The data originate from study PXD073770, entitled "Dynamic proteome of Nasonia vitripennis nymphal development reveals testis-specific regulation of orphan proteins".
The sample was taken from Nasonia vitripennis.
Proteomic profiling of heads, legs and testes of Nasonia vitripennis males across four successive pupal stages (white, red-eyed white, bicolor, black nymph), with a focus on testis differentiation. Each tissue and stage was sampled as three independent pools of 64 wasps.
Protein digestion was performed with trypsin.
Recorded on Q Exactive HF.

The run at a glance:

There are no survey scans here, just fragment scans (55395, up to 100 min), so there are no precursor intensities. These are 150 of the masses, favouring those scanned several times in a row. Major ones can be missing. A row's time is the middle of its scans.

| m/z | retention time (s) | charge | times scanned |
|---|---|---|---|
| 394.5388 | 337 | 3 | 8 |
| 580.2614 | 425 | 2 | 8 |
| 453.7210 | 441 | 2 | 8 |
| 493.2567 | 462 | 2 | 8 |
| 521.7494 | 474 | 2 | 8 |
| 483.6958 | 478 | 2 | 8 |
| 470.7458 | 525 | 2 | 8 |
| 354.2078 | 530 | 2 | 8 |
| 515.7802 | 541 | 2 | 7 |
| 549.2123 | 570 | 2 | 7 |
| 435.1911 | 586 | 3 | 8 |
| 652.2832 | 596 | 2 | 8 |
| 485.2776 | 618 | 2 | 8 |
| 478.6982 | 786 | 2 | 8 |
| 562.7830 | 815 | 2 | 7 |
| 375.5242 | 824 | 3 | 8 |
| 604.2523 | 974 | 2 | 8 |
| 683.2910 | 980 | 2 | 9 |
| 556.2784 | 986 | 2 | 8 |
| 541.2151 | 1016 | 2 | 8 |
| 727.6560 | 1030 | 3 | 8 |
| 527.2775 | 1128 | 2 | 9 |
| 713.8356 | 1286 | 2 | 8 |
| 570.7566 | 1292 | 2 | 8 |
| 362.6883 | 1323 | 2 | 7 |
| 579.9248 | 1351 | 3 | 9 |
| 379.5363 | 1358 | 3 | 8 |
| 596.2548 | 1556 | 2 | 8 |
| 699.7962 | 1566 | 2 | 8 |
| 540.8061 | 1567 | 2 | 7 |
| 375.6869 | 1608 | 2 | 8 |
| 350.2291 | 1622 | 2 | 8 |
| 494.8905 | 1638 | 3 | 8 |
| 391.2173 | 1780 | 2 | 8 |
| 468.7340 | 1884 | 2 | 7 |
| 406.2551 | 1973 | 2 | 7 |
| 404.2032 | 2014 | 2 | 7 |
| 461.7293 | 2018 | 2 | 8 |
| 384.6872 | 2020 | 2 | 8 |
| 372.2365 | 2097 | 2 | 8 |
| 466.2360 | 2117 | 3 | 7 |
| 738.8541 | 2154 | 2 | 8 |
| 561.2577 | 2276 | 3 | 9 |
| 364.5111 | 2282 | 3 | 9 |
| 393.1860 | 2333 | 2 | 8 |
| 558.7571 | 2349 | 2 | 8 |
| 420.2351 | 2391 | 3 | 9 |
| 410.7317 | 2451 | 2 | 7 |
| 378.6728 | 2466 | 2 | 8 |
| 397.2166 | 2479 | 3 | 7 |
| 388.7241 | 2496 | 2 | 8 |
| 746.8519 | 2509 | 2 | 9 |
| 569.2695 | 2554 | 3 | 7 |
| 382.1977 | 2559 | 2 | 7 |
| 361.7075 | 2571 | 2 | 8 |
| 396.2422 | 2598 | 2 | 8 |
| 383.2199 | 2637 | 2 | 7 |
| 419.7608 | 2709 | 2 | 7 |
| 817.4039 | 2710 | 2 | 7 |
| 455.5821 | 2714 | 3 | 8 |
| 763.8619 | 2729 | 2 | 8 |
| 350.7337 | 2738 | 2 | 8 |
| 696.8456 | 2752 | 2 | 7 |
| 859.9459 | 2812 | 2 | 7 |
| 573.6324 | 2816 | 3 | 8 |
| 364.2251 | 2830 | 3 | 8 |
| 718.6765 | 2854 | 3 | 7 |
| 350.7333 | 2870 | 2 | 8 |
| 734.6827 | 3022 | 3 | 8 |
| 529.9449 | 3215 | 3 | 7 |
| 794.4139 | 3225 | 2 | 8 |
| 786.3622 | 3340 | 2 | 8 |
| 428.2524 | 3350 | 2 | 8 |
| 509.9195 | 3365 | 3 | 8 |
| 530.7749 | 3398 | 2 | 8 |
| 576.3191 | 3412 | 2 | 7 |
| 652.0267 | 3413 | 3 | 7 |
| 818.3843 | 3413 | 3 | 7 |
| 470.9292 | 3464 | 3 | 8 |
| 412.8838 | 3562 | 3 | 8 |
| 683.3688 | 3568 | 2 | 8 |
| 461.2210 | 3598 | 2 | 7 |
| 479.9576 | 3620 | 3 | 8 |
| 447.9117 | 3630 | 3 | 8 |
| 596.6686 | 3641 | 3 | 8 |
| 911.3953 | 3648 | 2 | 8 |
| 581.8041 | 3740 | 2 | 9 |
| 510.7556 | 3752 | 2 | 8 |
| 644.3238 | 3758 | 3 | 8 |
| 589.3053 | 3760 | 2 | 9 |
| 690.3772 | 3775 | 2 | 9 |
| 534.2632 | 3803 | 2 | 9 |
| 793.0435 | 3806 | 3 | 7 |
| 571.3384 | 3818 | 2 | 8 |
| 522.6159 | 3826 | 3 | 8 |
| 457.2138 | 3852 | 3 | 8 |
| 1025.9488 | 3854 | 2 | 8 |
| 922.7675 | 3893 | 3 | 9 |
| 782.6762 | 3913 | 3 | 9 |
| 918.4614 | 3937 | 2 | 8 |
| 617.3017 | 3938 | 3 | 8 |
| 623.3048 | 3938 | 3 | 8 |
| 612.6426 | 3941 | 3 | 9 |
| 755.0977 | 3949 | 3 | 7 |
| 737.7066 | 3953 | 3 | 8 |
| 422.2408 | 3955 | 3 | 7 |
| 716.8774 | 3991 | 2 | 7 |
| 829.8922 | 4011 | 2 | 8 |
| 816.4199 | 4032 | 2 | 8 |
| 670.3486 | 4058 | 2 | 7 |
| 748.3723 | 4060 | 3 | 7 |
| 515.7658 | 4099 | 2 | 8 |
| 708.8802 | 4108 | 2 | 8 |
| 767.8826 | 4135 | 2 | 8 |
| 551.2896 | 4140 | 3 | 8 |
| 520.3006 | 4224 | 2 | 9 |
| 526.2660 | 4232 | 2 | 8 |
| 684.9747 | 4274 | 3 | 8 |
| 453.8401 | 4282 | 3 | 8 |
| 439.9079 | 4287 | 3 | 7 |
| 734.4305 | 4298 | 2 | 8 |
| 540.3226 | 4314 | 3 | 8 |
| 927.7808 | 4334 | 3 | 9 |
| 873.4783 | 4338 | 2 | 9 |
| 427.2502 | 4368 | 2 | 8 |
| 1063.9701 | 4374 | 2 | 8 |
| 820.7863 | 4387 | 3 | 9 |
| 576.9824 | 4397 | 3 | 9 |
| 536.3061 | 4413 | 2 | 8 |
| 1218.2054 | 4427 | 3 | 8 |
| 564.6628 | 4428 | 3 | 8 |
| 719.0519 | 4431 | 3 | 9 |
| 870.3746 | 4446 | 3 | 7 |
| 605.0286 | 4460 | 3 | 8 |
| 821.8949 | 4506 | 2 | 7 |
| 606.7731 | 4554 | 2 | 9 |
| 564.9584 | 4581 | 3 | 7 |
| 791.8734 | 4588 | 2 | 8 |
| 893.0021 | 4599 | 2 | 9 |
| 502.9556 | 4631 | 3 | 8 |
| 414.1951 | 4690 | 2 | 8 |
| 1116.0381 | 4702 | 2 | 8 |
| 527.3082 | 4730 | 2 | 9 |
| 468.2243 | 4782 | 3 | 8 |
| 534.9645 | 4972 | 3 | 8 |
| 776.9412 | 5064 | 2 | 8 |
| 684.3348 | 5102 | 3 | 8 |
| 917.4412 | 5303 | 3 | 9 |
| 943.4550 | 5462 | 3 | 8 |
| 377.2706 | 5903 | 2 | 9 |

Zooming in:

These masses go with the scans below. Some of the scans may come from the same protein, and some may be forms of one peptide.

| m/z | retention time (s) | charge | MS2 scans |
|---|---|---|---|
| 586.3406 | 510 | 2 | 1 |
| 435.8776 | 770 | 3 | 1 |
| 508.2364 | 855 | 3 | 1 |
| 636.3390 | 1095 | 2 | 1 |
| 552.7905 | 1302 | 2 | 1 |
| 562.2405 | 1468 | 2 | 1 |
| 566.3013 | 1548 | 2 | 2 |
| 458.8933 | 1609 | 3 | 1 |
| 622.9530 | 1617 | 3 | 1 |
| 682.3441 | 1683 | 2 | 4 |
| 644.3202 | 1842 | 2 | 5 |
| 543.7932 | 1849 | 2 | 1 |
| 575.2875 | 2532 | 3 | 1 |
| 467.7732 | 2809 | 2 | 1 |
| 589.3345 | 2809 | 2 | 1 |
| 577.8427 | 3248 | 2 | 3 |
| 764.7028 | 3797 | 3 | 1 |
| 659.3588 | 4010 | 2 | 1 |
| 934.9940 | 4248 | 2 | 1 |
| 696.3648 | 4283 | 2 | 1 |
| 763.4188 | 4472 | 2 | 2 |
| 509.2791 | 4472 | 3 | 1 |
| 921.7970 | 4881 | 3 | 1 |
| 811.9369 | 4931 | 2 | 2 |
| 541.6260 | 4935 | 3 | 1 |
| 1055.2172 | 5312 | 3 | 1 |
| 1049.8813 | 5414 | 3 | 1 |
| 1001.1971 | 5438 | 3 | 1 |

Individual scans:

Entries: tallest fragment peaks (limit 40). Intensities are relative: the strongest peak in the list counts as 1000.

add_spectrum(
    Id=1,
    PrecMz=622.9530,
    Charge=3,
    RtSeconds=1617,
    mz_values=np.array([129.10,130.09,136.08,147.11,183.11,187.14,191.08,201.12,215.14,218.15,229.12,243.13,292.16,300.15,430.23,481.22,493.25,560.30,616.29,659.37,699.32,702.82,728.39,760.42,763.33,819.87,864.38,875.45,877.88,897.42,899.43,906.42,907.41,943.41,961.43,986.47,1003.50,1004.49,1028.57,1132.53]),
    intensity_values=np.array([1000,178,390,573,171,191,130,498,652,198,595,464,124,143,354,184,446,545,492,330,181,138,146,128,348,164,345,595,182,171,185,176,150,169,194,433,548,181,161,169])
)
Sequence: LDAYKADEPTM(ox)GEGPEK, probability 99%
Peaks accounted for:
m/z 129.10: y1-18
m/z 130.09: y1-17
m/z 136.08: imm(Y)
m/z 147.11: y1
m/z 201.12: a2
m/z 229.12: b2
m/z 300.15: b3
m/z 430.23: y4
m/z 481.22: y9^2
m/z 616.29: y6
m/z 702.82: y13^2
m/z 763.33: y7
m/z 819.87: y15^2
m/z 864.38: y8
m/z 906.42: b8
m/z 943.41: y9-18
m/z 961.43: y9
Another precursor seems to contribute: IEQDTVNVEAK (2+, m/z 623.32): y2 218.15, b2 243.13, y5 560.30, y6 659.37, y7 760.42, y8 875.45, y9 1003.50

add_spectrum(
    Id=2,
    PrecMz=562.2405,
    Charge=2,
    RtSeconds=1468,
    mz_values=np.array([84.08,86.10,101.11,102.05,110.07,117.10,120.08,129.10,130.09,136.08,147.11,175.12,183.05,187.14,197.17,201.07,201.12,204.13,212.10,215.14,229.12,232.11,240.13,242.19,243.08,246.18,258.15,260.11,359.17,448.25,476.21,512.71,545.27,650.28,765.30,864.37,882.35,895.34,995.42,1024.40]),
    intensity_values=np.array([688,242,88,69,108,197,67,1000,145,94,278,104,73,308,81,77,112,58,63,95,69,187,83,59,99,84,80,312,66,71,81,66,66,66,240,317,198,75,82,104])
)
Sequence: VC(cam)VDEC(cam)DVK, probability 99%
Peaks accounted for:
m/z 84.08: imm(K-17)
m/z 101.11: imm(K)
m/z 102.05: imm(E)
m/z 129.10: y1-18
m/z 130.09: y1-17
m/z 147.11: y1
m/z 232.11: a2
m/z 246.18: y2
m/z 260.11: b2
m/z 359.17: b3
m/z 512.71: y8^2
m/z 650.28: y5
m/z 765.30: y6
m/z 864.37: y7
m/z 1024.40: y8

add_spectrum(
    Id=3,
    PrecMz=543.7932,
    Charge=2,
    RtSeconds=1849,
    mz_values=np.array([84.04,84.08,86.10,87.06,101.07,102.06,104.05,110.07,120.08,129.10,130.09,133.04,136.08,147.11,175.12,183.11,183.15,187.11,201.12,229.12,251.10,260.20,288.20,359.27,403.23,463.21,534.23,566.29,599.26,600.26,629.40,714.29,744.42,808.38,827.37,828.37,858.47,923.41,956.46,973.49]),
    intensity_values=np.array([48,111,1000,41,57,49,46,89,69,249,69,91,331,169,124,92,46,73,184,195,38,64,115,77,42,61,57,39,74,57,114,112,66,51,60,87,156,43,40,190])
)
Sequence: IDNDGNVVIK, probability 99%
Peaks accounted for:
m/z 84.08: imm(K-17)
m/z 86.10: imm(L/I)
m/z 87.06: imm(N)
m/z 129.10: y1-18
m/z 130.09: y1-17
m/z 147.11: y1
m/z 201.12: a2
m/z 229.12: b2
m/z 260.20: y2
m/z 359.27: y3
m/z 629.40: y6
m/z 744.42: y7
m/z 858.47: y8
m/z 956.46: y9-17
m/z 973.49: y9

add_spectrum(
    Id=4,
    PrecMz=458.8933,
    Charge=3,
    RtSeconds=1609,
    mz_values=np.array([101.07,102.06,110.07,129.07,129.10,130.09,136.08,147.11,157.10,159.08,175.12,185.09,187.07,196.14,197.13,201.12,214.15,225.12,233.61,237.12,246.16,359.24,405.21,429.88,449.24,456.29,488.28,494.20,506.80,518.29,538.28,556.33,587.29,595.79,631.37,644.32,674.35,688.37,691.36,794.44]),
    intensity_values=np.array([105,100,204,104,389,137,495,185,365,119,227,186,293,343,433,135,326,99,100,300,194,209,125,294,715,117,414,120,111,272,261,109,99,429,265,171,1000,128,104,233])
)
Sequence: SPDGSHYILNGSK, probability 99%
Peaks accounted for:
m/z 110.07: imm(H)
m/z 129.10: y1-18
m/z 130.09: y1-17
m/z 136.08: imm(Y)
m/z 147.11: y1
m/z 157.10: a2
m/z 185.09: b2
m/z 405.21: y4
m/z 429.88: y12^3
m/z 494.20: PDGSH internal
m/z 518.29: y5
m/z 538.28: y10^2
m/z 595.79: y11^2
m/z 631.37: y6
m/z 644.32: y12^2
m/z 794.44: y7

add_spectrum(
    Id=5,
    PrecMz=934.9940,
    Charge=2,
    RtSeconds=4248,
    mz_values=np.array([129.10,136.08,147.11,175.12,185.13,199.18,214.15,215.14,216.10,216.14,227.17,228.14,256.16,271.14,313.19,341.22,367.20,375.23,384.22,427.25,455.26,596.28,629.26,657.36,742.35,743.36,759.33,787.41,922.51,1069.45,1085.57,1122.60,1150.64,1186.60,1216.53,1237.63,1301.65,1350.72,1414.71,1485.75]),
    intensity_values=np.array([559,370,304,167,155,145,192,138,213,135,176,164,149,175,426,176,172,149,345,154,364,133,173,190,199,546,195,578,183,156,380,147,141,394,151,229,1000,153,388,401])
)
Sequence: LAQAAIDTYTM(ox)TVVLSR, probability 99%
Peaks accounted for:
m/z 136.08: imm(Y)
m/z 175.12: y1
m/z 185.13: b2
m/z 256.16: AAI internal
m/z 271.14: AQA internal
m/z 313.19: b3
m/z 367.20: b4-17
m/z 375.23: y3
m/z 384.22: b4
m/z 455.26: b5
m/z 922.51: y8
m/z 1085.57: y9
m/z 1122.60: y10-64
m/z 1186.60: y10
m/z 1237.63: y11-64
m/z 1301.65: y11
m/z 1350.72: y12-64
m/z 1414.71: y12
m/z 1485.75: y13

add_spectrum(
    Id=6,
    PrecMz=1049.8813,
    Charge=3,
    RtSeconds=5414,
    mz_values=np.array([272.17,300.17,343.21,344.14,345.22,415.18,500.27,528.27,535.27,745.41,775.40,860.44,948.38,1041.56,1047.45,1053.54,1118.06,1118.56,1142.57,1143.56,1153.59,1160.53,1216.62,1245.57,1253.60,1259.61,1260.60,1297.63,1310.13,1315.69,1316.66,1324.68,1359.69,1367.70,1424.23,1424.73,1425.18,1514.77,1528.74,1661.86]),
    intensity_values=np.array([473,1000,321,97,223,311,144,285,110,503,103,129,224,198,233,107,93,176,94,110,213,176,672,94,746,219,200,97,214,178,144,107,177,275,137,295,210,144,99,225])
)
Sequence: IWISNGGLAEIMTVFAQVPMKDPITGETK picked at isotope +1, probability 80%; else IWISN(deam)GGLAEIMTVFAQVPMKDPITGETK, probability 10%
Peaks accounted for (first sequence):
m/z 272.17: a2
m/z 300.17: b2
m/z 535.27: y5
m/z 745.41: y7
m/z 860.44: y8
m/z 1053.54: y19^2
m/z 1118.06: y20^2
m/z 1118.56: y20^2 13C
m/z 1153.59: y21^2
m/z 1216.62: y11
m/z 1315.69: y12
m/z 1367.70: y26^2
m/z 1424.23: y27^2
m/z 1424.73: y27^2 13C
m/z 1514.77: y14
m/z 1661.86: y15

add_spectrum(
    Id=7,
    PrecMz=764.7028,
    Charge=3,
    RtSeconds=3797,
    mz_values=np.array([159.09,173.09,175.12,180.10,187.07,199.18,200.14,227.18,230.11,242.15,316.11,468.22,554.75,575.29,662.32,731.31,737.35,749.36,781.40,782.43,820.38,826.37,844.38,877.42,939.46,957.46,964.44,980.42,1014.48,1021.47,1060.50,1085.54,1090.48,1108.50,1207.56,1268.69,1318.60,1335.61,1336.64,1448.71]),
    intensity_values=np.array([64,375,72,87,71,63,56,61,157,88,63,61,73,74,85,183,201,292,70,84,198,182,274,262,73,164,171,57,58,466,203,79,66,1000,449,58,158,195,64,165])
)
Sequence: TAGEEGWLLQVSGSGASSGSHFK, probability 99%
Peaks accounted for:
m/z 159.09: imm(W)
m/z 173.09: b2
m/z 187.07: GE internal
m/z 199.18: LL-28 internal
m/z 227.18: LL internal
m/z 230.11: b3
m/z 242.15: LQ internal
m/z 316.11: GEE internal
m/z 554.75: y12^2
m/z 575.29: y5
m/z 662.32: y6
m/z 731.31: b7
m/z 749.36: y7
m/z 781.40: y16^2
m/z 820.38: y8
m/z 826.37: b8-18
m/z 844.38: b8
m/z 877.42: y9
m/z 939.46: b9-18
m/z 957.46: b9
m/z 964.44: y10
m/z 1021.47: y11
m/z 1060.50: y21^2
m/z 1085.54: b10
m/z 1090.48: y12-18
m/z 1108.50: y12
m/z 1207.56: y13
m/z 1318.60: y14-17
m/z 1335.61: y14
m/z 1448.71: y15

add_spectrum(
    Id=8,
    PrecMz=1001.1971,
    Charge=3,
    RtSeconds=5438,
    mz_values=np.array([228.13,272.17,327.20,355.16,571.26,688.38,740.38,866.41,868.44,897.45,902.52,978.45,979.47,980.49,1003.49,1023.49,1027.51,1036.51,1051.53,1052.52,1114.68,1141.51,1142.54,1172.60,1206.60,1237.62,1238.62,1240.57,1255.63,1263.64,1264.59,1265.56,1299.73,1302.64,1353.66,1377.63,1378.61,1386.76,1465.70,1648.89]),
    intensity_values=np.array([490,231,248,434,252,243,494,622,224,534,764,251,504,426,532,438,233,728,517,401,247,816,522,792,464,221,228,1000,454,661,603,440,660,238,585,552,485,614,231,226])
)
Sequence: YVPHDDITEAVINFSGQIVTIADEIIK picked at isotope +1, probability 90%
Peaks accounted for:
m/z 327.20: VIN internal
m/z 571.26: b10^2
m/z 688.38: y6
m/z 902.52: y8
m/z 1114.68: y10
m/z 1141.51: b10
m/z 1240.57: b11
m/z 1299.73: y12
m/z 1353.66: b12
m/z 1386.76: y13

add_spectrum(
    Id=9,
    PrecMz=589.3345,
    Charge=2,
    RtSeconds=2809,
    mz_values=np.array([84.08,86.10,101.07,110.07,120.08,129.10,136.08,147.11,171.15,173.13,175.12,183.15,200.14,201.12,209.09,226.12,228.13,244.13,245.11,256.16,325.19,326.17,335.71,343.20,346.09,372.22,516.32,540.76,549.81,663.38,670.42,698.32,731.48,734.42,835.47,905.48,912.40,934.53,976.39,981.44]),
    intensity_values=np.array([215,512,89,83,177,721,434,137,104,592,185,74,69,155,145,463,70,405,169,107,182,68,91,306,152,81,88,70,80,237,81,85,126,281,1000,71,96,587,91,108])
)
Sequence: DKVTAFIVER, probability 99%
Peaks accounted for:
m/z 84.08: imm(K-17)
m/z 86.10: imm(L/I)
m/z 120.08: imm(F)
m/z 173.13: VT-28 internal
m/z 175.12: y1
m/z 201.12: VT internal
m/z 226.12: b2-18
m/z 244.13: b2
m/z 325.19: b3-18
m/z 326.17: b3-17
m/z 343.20: b3
m/z 516.32: y4
m/z 663.38: y5
m/z 734.42: y6
m/z 835.47: y7
m/z 934.53: y8

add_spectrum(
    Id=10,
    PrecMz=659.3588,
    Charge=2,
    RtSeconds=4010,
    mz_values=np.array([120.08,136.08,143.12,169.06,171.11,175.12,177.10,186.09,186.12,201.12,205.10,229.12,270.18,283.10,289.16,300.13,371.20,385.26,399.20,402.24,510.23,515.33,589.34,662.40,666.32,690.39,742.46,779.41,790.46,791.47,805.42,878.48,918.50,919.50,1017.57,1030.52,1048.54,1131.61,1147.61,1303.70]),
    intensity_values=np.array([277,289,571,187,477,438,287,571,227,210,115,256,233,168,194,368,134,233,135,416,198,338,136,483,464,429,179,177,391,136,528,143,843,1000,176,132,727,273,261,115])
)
Sequence: GIVEEQFILNR, probability 99%
Peaks accounted for:
m/z 120.08: imm(F)
m/z 143.12: a2
m/z 171.11: b2
m/z 175.12: y1
m/z 201.12: VE-28 internal
m/z 229.12: VE internal
m/z 270.18: b3
m/z 289.16: y2
m/z 402.24: y3
m/z 515.33: y4
m/z 662.40: y5
m/z 790.46: y6
m/z 919.50: y7
m/z 1030.52: y8-18
m/z 1048.54: y8
m/z 1147.61: y9
Another precursor seems to contribute: GQNVLDTGFPIR (2+, m/z 658.85): b2 186.09, b3 300.13, y3 385.26, b4 399.20, y5 589.34, y6 690.39, y7 805.42, y8 918.50, y9 1017.57, y10 1131.61

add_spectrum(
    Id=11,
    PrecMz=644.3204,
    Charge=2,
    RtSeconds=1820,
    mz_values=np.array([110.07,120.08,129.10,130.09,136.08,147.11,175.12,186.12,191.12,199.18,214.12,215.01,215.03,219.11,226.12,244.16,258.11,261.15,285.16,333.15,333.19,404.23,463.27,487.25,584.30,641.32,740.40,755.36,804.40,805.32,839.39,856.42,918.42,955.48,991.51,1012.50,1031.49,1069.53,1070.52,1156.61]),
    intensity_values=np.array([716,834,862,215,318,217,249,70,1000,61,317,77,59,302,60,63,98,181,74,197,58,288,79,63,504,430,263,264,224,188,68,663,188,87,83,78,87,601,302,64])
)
Sequence: AFGGVTNGPPENK, probability 99%
Peaks accounted for:
m/z 120.08: imm(F)
m/z 129.10: y1-18
m/z 130.09: y1-17
m/z 147.11: y1
m/z 191.12: a2
m/z 214.12: GGV internal
m/z 219.11: b2
m/z 261.15: y2
m/z 333.15: b4
m/z 487.25: y4
m/z 584.30: y5
m/z 641.32: y6
m/z 755.36: y7
m/z 839.39: y8-17
m/z 856.42: y8
m/z 955.48: y9
m/z 1012.50: y10
m/z 1069.53: y11

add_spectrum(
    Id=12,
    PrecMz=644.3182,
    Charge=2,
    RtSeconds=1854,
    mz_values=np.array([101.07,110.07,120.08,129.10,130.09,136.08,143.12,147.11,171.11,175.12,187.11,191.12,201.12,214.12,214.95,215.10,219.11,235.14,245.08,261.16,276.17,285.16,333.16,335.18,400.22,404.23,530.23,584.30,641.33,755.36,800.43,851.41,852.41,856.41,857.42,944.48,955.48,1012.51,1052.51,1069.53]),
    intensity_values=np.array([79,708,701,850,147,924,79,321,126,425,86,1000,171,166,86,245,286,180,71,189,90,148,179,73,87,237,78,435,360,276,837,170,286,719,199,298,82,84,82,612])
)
The same precursor as scan 11. The peaks in common include scan 11's y2, y5, y6, y7, y8, y9, y10 and y11.
Sequence: AFGGVTNGPPENK, probability 99%
Peaks accounted for:
m/z 120.08: imm(F)
m/z 129.10: y1-18
m/z 130.09: y1-17
m/z 147.11: y1
m/z 191.12: a2
m/z 201.12: VT internal
m/z 214.12: GGV internal
m/z 219.11: b2
m/z 261.16: y2
m/z 333.16: b4
m/z 584.30: y5
m/z 641.33: y6
m/z 755.36: y7
m/z 856.41: y8
m/z 955.48: y9
m/z 1012.51: y10
m/z 1052.51: y11-17
m/z 1069.53: y11

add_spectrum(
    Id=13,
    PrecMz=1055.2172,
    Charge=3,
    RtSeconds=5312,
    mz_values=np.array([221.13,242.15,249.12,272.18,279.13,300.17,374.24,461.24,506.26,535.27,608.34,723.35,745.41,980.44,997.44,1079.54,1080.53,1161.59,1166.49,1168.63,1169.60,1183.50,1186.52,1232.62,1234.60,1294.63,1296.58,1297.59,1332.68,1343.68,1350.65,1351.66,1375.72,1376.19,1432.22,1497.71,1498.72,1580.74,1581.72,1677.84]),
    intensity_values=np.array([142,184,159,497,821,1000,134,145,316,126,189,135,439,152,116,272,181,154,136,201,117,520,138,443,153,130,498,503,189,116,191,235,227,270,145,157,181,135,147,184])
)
Sequence: IWISNGGLAEIMTVFAQVPM(ox)KDPITGETK picked at isotope +1, probability 75%; else IWISN(deam)GGLAEIMTVFAQVPM(ox)KDPITGETK, probability 15%
Peaks accounted for (first sequence):
m/z 242.15: GLA internal
m/z 272.18: a2
m/z 300.17: b2
m/z 535.27: y5
m/z 745.41: y7
m/z 1161.59: y21^2
m/z 1232.62: y11
m/z 1343.68: y26-64^2
m/z 1375.72: y26^2
m/z 1432.22: y27^2
m/z 1677.84: y15

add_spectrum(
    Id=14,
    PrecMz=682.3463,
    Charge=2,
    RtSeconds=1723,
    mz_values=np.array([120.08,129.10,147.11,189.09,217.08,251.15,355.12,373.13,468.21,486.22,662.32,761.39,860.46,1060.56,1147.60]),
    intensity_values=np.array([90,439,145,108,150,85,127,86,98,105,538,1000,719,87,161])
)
Sequence: SESSLVVSNANTR, probability 90%
Peaks accounted for:
m/z 189.09: a2
m/z 217.08: b2
m/z 373.13: b4-18
m/z 486.22: b5-18
m/z 662.32: y6
m/z 761.39: y7
m/z 860.46: y8
m/z 1147.60: y11

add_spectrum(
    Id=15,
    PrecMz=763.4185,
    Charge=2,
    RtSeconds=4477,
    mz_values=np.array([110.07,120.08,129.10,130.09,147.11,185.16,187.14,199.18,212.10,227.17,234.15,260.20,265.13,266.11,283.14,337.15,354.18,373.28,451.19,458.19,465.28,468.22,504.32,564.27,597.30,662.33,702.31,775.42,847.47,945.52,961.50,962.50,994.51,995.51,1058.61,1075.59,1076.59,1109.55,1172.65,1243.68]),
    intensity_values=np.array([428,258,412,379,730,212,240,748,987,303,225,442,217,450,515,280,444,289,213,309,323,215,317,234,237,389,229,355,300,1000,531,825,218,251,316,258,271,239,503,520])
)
Sequence: NPAANLGLIAEEVSK, probability 99%
Peaks accounted for:
m/z 129.10: y1-18
m/z 130.09: y1-17
m/z 147.11: y1
m/z 199.18: LI-28 internal
m/z 212.10: b2
m/z 227.17: LI internal
m/z 234.15: y2
m/z 265.13: b3-18
m/z 266.11: b3-17
m/z 283.14: b3
m/z 337.15: b4-17
m/z 354.18: b4
m/z 451.19: b5-17
m/z 468.22: b5
m/z 564.27: b6-17
m/z 662.33: y6
m/z 775.42: y7
m/z 945.52: y9
m/z 1058.61: y10
m/z 1172.65: y11
m/z 1243.68: y12

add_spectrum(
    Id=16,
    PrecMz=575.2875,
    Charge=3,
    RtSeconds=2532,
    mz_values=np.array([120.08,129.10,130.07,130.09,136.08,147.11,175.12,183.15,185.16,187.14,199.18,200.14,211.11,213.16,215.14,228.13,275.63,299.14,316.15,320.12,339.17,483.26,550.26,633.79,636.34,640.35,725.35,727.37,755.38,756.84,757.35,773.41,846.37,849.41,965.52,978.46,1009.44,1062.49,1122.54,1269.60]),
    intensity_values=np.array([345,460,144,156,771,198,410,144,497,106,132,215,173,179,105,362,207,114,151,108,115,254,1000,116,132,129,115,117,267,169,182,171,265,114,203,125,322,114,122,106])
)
Sequence: VQQVFLYC(cam)SSHVEK, probability 90%
Peaks accounted for:
m/z 120.08: imm(F)
m/z 129.10: y1-18
m/z 130.07: y2-17^2
m/z 130.09: y1-17
m/z 136.08: imm(Y)
m/z 147.11: y1
m/z 200.14: a2
m/z 211.11: b2-17
m/z 228.13: b2
m/z 339.17: b3-17
m/z 846.37: y7
m/z 1009.44: y8
m/z 1122.54: y9
m/z 1269.60: y10

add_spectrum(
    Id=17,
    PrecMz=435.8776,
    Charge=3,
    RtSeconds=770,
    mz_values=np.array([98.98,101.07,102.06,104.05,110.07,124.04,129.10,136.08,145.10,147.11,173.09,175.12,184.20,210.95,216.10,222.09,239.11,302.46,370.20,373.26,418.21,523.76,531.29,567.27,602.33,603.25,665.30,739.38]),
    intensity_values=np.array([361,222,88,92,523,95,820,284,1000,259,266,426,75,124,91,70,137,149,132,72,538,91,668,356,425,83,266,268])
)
Sequence: TASSGYHAPTSAR, probability 99%
Peaks accounted for:
m/z 110.07: imm(H)
m/z 136.08: imm(Y)
m/z 145.10: a2
m/z 173.09: b2
m/z 175.12: y1
m/z 370.20: y7^2
m/z 523.76: y10^2
m/z 531.29: y5
m/z 567.27: y11^2
m/z 602.33: y6
m/z 739.38: y7

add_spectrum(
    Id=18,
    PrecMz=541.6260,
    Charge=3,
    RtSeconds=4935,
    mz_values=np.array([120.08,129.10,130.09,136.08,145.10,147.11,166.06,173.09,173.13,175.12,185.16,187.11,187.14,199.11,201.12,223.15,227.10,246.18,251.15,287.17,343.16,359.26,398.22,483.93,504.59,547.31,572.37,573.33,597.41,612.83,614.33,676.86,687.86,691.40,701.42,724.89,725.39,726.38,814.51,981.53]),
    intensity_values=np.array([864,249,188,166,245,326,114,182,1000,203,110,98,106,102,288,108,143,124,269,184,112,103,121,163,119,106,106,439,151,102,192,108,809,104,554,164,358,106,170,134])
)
Sequence: SIESFGSTIENVLVK, probability 99%
Peaks accounted for:
m/z 120.08: imm(F)
m/z 129.10: y1-18
m/z 130.09: y1-17
m/z 147.11: y1
m/z 173.13: a2
m/z 201.12: b2
m/z 246.18: y2
m/z 343.16: ENV internal
m/z 359.26: y3
m/z 572.37: y5
m/z 701.42: y6
m/z 814.51: y7

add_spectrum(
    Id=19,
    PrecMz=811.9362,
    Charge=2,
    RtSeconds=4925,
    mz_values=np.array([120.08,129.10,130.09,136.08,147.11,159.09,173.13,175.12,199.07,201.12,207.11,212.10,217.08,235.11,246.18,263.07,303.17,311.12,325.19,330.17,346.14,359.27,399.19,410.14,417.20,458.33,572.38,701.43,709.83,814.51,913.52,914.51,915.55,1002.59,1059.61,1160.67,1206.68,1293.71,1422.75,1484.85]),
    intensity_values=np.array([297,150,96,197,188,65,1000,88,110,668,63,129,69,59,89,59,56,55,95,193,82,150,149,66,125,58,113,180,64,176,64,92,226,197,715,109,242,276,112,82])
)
Same neutral mass as scan 18, in a different charge state and at about the same time. Shared peaks include scan 18's b2, y1, y2, y3, y5 and y7.
Sequence: SIESFGSTIENVLVK, probability 99%
Peaks accounted for:
m/z 120.08: imm(F)
m/z 129.10: y1-18
m/z 130.09: y1-17
m/z 147.11: y1
m/z 173.13: a2
m/z 199.07: ES-18 internal
m/z 201.12: b2
m/z 207.11: SF-28 internal
m/z 217.08: ES internal
m/z 235.11: SF internal
m/z 246.18: y2
m/z 330.17: b3
m/z 359.27: y3
m/z 399.19: b4-18
m/z 417.20: b4
m/z 458.33: y4
m/z 572.38: y5
m/z 814.51: y7
m/z 915.55: y8
m/z 1002.59: y9
m/z 1059.61: y10
m/z 1206.68: y11
m/z 1293.71: y12
m/z 1422.75: y13

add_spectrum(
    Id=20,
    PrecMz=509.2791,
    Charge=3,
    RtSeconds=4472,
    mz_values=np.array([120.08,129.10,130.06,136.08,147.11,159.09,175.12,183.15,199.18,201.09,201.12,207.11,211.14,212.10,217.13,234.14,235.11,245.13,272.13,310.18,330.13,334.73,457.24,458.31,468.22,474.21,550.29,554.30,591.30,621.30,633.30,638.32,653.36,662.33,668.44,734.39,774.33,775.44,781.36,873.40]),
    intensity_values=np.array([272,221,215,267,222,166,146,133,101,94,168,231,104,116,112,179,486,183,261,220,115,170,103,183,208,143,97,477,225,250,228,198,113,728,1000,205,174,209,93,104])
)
Same neutral mass as scan 15, at another charge and at about the same time. The peaks in common include that scan's b2, b5, y1, y2 and y6.
Sequence: NPAANLGLIAEEVSK, probability 99%
Peaks accounted for:
m/z 129.10: y1-18
m/z 147.11: y1
m/z 212.10: b2
m/z 234.14: y2
m/z 330.13: AEE internal
m/z 468.22: b5
m/z 591.30: y5
m/z 621.30: b7-17
m/z 638.32: b7
m/z 662.33: y6
m/z 734.39: b8-17

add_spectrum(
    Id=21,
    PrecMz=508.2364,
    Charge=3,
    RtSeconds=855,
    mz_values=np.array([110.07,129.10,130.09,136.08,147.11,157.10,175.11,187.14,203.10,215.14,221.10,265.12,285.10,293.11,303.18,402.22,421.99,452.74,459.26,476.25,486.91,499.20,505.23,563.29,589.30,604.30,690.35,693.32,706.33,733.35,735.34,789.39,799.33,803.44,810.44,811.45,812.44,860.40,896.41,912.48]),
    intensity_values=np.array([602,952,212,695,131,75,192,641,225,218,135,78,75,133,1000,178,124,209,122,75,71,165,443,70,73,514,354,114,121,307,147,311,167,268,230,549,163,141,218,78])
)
Sequence: HM(ox)VDKYEVSDQR, probability 99%
Peaks accounted for:
m/z 110.07: imm(H)
m/z 136.08: imm(Y)
m/z 221.10: b2-64
m/z 285.10: b2
m/z 303.18: y2
m/z 486.91: prec-64^3
m/z 499.20: b4
m/z 505.23: y4
m/z 563.29: b5-64
m/z 604.30: y5
m/z 693.32: y11^2
m/z 733.35: y6
m/z 896.41: y7

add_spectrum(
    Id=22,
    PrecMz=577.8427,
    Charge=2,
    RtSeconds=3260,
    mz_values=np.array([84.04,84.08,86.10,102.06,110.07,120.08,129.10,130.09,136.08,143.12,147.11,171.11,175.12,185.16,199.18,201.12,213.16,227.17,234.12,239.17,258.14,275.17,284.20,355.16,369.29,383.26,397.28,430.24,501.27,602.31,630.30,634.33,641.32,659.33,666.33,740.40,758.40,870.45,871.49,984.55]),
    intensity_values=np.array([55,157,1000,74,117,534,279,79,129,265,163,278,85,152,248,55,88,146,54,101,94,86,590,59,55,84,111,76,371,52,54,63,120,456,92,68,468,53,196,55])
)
Sequence: GILLVGTPEQK, probability 99%
Peaks accounted for:
m/z 84.04: imm(E-18)
m/z 84.08: imm(K-17)
m/z 86.10: imm(L/I)
m/z 102.06: imm(E)
m/z 129.10: y1-18
m/z 130.09: y1-17
m/z 143.12: a2
m/z 147.11: y1
m/z 171.11: b2
m/z 185.16: LV-28 internal
m/z 199.18: IL-28 internal
m/z 213.16: LV internal
m/z 227.17: IL internal
m/z 258.14: y2-17
m/z 275.17: y2
m/z 284.20: b3
m/z 355.16: PEQ internal
m/z 369.29: a4
m/z 383.26: LLVG internal
m/z 397.28: b4
m/z 501.27: y4
m/z 602.31: y5
m/z 641.32: y6-18
m/z 659.33: y6
m/z 740.40: y7-18
m/z 758.40: y7
m/z 871.49: y8

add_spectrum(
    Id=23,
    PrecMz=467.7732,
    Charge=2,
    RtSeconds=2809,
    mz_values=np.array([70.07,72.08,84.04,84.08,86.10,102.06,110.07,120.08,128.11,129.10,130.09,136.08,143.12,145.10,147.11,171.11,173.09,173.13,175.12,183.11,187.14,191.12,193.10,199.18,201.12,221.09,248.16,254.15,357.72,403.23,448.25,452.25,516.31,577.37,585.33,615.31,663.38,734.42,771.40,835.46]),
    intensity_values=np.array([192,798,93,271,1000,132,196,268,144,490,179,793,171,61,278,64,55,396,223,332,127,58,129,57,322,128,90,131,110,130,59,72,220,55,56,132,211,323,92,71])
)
Relative to scan 9, the neutral mass is about 243.12 Da lighter. Recurring here: that scan's y1, y4, y5, y6 and y7.
Sequence: VTAFIVER, probability 99%
Peaks accounted for:
m/z 72.08: imm(V)
m/z 84.04: imm(E-18)
m/z 86.10: imm(L/I)
m/z 102.06: imm(E)
m/z 120.08: imm(F)
m/z 145.10: TA-28 internal
m/z 173.09: TA internal
m/z 173.13: a2
m/z 175.12: y1
m/z 183.11: b2-18
m/z 201.12: b2
m/z 254.15: b3-18
m/z 403.23: y3
m/z 516.31: y4
m/z 663.38: y5
m/z 734.42: y6
m/z 835.46: y7

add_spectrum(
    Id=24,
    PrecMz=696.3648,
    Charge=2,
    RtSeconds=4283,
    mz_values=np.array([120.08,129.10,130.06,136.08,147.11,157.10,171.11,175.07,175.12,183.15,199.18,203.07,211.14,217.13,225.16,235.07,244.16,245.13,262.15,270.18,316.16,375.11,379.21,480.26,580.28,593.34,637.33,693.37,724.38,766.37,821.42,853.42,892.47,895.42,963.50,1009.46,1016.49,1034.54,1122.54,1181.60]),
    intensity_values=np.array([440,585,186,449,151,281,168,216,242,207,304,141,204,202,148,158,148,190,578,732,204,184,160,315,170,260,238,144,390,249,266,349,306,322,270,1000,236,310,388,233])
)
Sequence: GVLINEEFLDSR, probability 99%
Peaks accounted for:
m/z 120.08: imm(F)
m/z 129.10: a2
m/z 157.10: b2
m/z 175.07: DS-28 internal
m/z 175.12: y1
m/z 203.07: DS internal
m/z 245.13: y2-17
m/z 262.15: y2
m/z 270.18: b3
m/z 637.33: y5
m/z 766.37: y6
m/z 895.42: y7
m/z 1009.46: y8
m/z 1122.54: y9
Another precursor seems to contribute: LPFAAAQIGNSFR (2+, m/z 696.38): b2 211.14, y5 580.28, y6 693.37, y8 892.47, y9 963.50, y10 1034.54, y11 1181.60

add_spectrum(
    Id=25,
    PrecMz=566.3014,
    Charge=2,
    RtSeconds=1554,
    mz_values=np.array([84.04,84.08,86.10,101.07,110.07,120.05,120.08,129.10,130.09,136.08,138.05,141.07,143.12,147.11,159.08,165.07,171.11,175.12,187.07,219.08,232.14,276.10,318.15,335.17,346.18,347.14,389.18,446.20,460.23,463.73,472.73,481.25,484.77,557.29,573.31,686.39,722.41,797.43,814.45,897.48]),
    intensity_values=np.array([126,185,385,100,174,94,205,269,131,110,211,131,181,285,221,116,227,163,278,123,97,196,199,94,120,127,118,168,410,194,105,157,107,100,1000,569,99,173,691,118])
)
Sequence: VAM(ox)QILNNGR, probability 99%
Peaks accounted for:
m/z 84.04: imm(Q-17)
m/z 86.10: imm(L/I)
m/z 101.07: imm(Q)
m/z 143.12: a2
m/z 171.11: b2
m/z 175.12: y1
m/z 219.08: AM(ox) internal
m/z 232.14: y2
m/z 276.10: M(ox)Q internal
m/z 318.15: b3
m/z 346.18: y3
m/z 347.14: AM(ox)Q internal
m/z 389.18: M(ox)QI internal
m/z 446.20: b4
m/z 460.23: y4
m/z 472.73: y8-17^2
m/z 481.25: y8^2
m/z 557.29: prec-18^2
m/z 573.31: y5
m/z 686.39: y6
m/z 797.43: y7-17
m/z 814.45: y7
m/z 897.48: y8-64

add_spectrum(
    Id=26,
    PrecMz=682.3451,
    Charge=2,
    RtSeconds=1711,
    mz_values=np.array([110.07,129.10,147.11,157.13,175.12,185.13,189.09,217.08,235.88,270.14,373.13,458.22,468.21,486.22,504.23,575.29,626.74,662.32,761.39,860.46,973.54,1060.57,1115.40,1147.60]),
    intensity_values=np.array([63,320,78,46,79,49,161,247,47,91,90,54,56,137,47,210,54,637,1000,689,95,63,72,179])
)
The same precursor as scan 14 and at about the same time. Shared peaks include that scan's b2, y6, y7, y8 and y11.
Sequence: SESSLVVSNANTR, probability 99%
Peaks accounted for:
m/z 175.12: y1
m/z 189.09: a2
m/z 217.08: b2
m/z 373.13: b4-18
m/z 486.22: b5-18
m/z 504.23: b5
m/z 575.29: y5
m/z 662.32: y6
m/z 761.39: y7
m/z 860.46: y8
m/z 973.54: y9
m/z 1060.57: y10
m/z 1147.60: y11

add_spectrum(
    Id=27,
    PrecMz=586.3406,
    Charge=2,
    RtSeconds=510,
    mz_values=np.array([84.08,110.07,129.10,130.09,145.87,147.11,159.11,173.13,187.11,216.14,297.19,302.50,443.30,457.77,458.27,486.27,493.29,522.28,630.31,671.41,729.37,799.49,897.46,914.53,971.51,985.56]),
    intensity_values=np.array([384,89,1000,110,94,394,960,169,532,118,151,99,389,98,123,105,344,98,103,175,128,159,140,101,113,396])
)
Sequence: SVADKEVPAKK, probability 99%
Peaks accounted for:
m/z 84.08: imm(K-17)
m/z 129.10: y1-18
m/z 130.09: y1-17
m/z 147.11: y1
m/z 159.11: a2
m/z 187.11: b2
m/z 297.19: PAK internal
m/z 443.30: y4
m/z 457.77: y8^2
m/z 493.29: y9^2
m/z 630.31: b6
m/z 671.41: y6
m/z 729.37: b7
m/z 799.49: y7
m/z 897.46: b9
m/z 914.53: y8
m/z 985.56: y9

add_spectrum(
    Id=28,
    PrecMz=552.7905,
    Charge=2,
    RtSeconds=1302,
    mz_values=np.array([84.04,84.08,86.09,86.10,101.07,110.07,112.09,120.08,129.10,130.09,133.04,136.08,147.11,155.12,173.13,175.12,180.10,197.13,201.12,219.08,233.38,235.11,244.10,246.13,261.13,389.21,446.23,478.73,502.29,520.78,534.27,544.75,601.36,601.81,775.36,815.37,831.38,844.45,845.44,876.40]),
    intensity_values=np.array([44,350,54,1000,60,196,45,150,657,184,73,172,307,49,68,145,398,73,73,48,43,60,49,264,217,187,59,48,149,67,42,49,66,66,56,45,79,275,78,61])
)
Sequence: IM(ox)NEVINQK, probability 99%
Peaks accounted for:
m/z 84.04: imm(E-18)
m/z 84.08: imm(K-17)
m/z 86.10: imm(L/I)
m/z 101.07: imm(Q)
m/z 129.10: y1-18
m/z 130.09: y1-17
m/z 147.11: y1
m/z 197.13: b2-64
m/z 261.13: b2
m/z 389.21: y3
m/z 502.29: y4
m/z 520.78: prec-64^2
m/z 601.36: y5
m/z 844.45: y7

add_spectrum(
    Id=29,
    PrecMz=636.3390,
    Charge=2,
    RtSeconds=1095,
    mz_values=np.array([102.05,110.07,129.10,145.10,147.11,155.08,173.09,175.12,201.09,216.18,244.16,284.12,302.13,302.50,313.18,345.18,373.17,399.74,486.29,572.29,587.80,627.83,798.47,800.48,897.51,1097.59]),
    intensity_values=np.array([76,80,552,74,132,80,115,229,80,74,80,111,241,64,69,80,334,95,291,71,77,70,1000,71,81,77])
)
Sequence: no confident match

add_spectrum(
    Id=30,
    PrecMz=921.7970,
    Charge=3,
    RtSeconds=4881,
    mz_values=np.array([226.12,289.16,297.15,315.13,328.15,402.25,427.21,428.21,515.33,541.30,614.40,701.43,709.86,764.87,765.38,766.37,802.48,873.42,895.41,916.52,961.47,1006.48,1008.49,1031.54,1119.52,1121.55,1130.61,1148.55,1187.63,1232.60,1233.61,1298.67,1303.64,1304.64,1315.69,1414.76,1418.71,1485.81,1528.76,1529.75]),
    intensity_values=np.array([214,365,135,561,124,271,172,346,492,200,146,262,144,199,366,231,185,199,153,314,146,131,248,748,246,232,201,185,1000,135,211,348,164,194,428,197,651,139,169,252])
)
Sequence: GQLQTSQVFPFPQALNEEQEETLK picked at isotope +2, probability 55%; else anything else, probability 45%
Peaks accounted for:
m/z 764.87: y13^2
m/z 765.38: y13^2 13C
m/z 1119.52: y9
m/z 1232.60: y10
m/z 1233.61: b11
m/z 1303.64: y11
m/z 1304.64: y11 13C
m/z 1528.76: y13
m/z 1529.75: b14

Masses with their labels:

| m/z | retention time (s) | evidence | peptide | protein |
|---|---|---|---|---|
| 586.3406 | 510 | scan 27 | SVADKEVPAKK | H15 domain-containing protein (A0A7M7Q2R6) |
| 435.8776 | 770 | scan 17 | TASSGYHAPTSAR | Protein ROP (A0A7M7LJ98) |
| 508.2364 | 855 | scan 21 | HM(ox)VDKYEVSDQR | H15 domain-containing protein (A0A7M7Q2R6) |
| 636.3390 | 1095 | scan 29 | unlabelled | - |
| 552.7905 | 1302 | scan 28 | IM(ox)NEVINQK | Protein ROP (A0A7M7LJ98) |
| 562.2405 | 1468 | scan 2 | VC(cam)VDEC(cam)DVK | dihydropyrimidinase (A0A7M7G4Q6) |
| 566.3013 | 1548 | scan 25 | VAM(ox)QILNNGR | Very long-chain specific acyl-CoA dehydrogenase, mitochondrial (A0A7M7G2G8) |
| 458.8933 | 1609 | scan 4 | SPDGSHYILNGSK | Very long-chain specific acyl-CoA dehydrogenase, mitochondrial (A0A7M7G2G8) |
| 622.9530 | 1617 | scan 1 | LDAYKADEPTM(ox)GEGPEK | Protein ROP (A0A7M7LJ98) |
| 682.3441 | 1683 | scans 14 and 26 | SESSLVVSNANTR | Translation initiation factor eIF2B subunit epsilon (A0A7M7GI76) |
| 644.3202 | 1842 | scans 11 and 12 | AFGGVTNGPPENK | Very long-chain specific acyl-CoA dehydrogenase, mitochondrial (A0A7M7G2G8) |
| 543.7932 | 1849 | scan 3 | IDNDGNVVIK | Translation initiation factor eIF2B subunit epsilon (A0A7M7GI76) |
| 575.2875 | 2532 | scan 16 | VQQVFLYC(cam)SSHVEK | Translation initiation factor eIF2B subunit epsilon (A0A7M7GI76) |
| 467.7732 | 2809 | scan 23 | VTAFIVER | Very long-chain specific acyl-CoA dehydrogenase, mitochondrial (A0A7M7G2G8) |
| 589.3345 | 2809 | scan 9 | DKVTAFIVER | Very long-chain specific acyl-CoA dehydrogenase, mitochondrial (A0A7M7G2G8) |
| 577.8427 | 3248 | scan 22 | GILLVGTPEQK | Very long-chain specific acyl-CoA dehydrogenase, mitochondrial (A0A7M7G2G8) |
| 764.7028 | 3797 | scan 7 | TAGEEGWLLQVSGSGASSGSHFK | H15 domain-containing protein (A0A7M7Q2R6) |
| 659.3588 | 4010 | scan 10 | GIVEEQFILNR | Very long-chain specific acyl-CoA dehydrogenase, mitochondrial (A0A7M7G2G8) |
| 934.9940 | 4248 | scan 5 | LAQAAIDTYTM(ox)TVVLSR | Very long-chain specific acyl-CoA dehydrogenase, mitochondrial (A0A7M7G2G8) |
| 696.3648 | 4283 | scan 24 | GVLINEEFLDSR | Translation initiation factor eIF2B subunit epsilon (A0A7M7GI76) |
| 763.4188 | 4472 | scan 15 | NPAANLGLIAEEVSK | Very long-chain specific acyl-CoA dehydrogenase, mitochondrial (A0A7M7G2G8) |
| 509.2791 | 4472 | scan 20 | NPAANLGLIAEEVSK | Very long-chain specific acyl-CoA dehydrogenase, mitochondrial (A0A7M7G2G8) |
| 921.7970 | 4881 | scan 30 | GQLQTSQVFPFPQALNEEQEETLK picked at isotope +2 (uncertain) | Very long-chain specific acyl-CoA dehydrogenase, mitochondrial (A0A7M7G2G8), if the peptide is right |
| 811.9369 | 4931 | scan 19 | SIESFGSTIENVLVK | Very long-chain specific acyl-CoA dehydrogenase, mitochondrial (A0A7M7G2G8) |
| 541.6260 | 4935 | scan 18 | SIESFGSTIENVLVK | Very long-chain specific acyl-CoA dehydrogenase, mitochondrial (A0A7M7G2G8) |
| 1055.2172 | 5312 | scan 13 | IWISNGGLAEIMTVFAQVPM(ox)KDPITGETK picked at isotope +1 (uncertain) | Very long-chain specific acyl-CoA dehydrogenase, mitochondrial (A0A7M7G2G8) |
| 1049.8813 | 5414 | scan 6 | IWISNGGLAEIMTVFAQVPMKDPITGETK picked at isotope +1 (uncertain) | Very long-chain specific acyl-CoA dehydrogenase, mitochondrial (A0A7M7G2G8) |
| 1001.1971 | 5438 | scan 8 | YVPHDDITEAVINFSGQIVTIADEIIK picked at isotope +1 | - |

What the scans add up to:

- Scans 1, 17 and 28: 3 peptides of Protein ROP (100119538, A0A7M7LJ98). These scans cover residues 11-19, 209-225 and 507-519 of its 591 residues.
- Scans 3, 14, 16, 24 and 26: 4 peptides of Translation initiation factor eIF2B subunit epsilon (100124261, A0A7M7GI76). These scans cover residues 65-78, 173-185, 250-261 and 421-430 of its 688 residues.
- Scans 4, 5, 6, 9, 10, 11, 12, 13, 15, 18, 19, 20, 22, 23 and 25: 11 peptides of Very long-chain specific acyl-CoA dehydrogenase, mitochondrial (A0A7M7G2G8). These scans cover residues 169-179, 215-279, 312-321, 473-487, 518-532 and 536-563 of its 633 residues. Scan 30 may belong here too.
- Scans 7, 21 and 27: 3 peptides of H15 domain-containing protein (A0A7M7Q2R6). These scans cover residues 200-211, 221-243 and 292-302 of its 326 residues.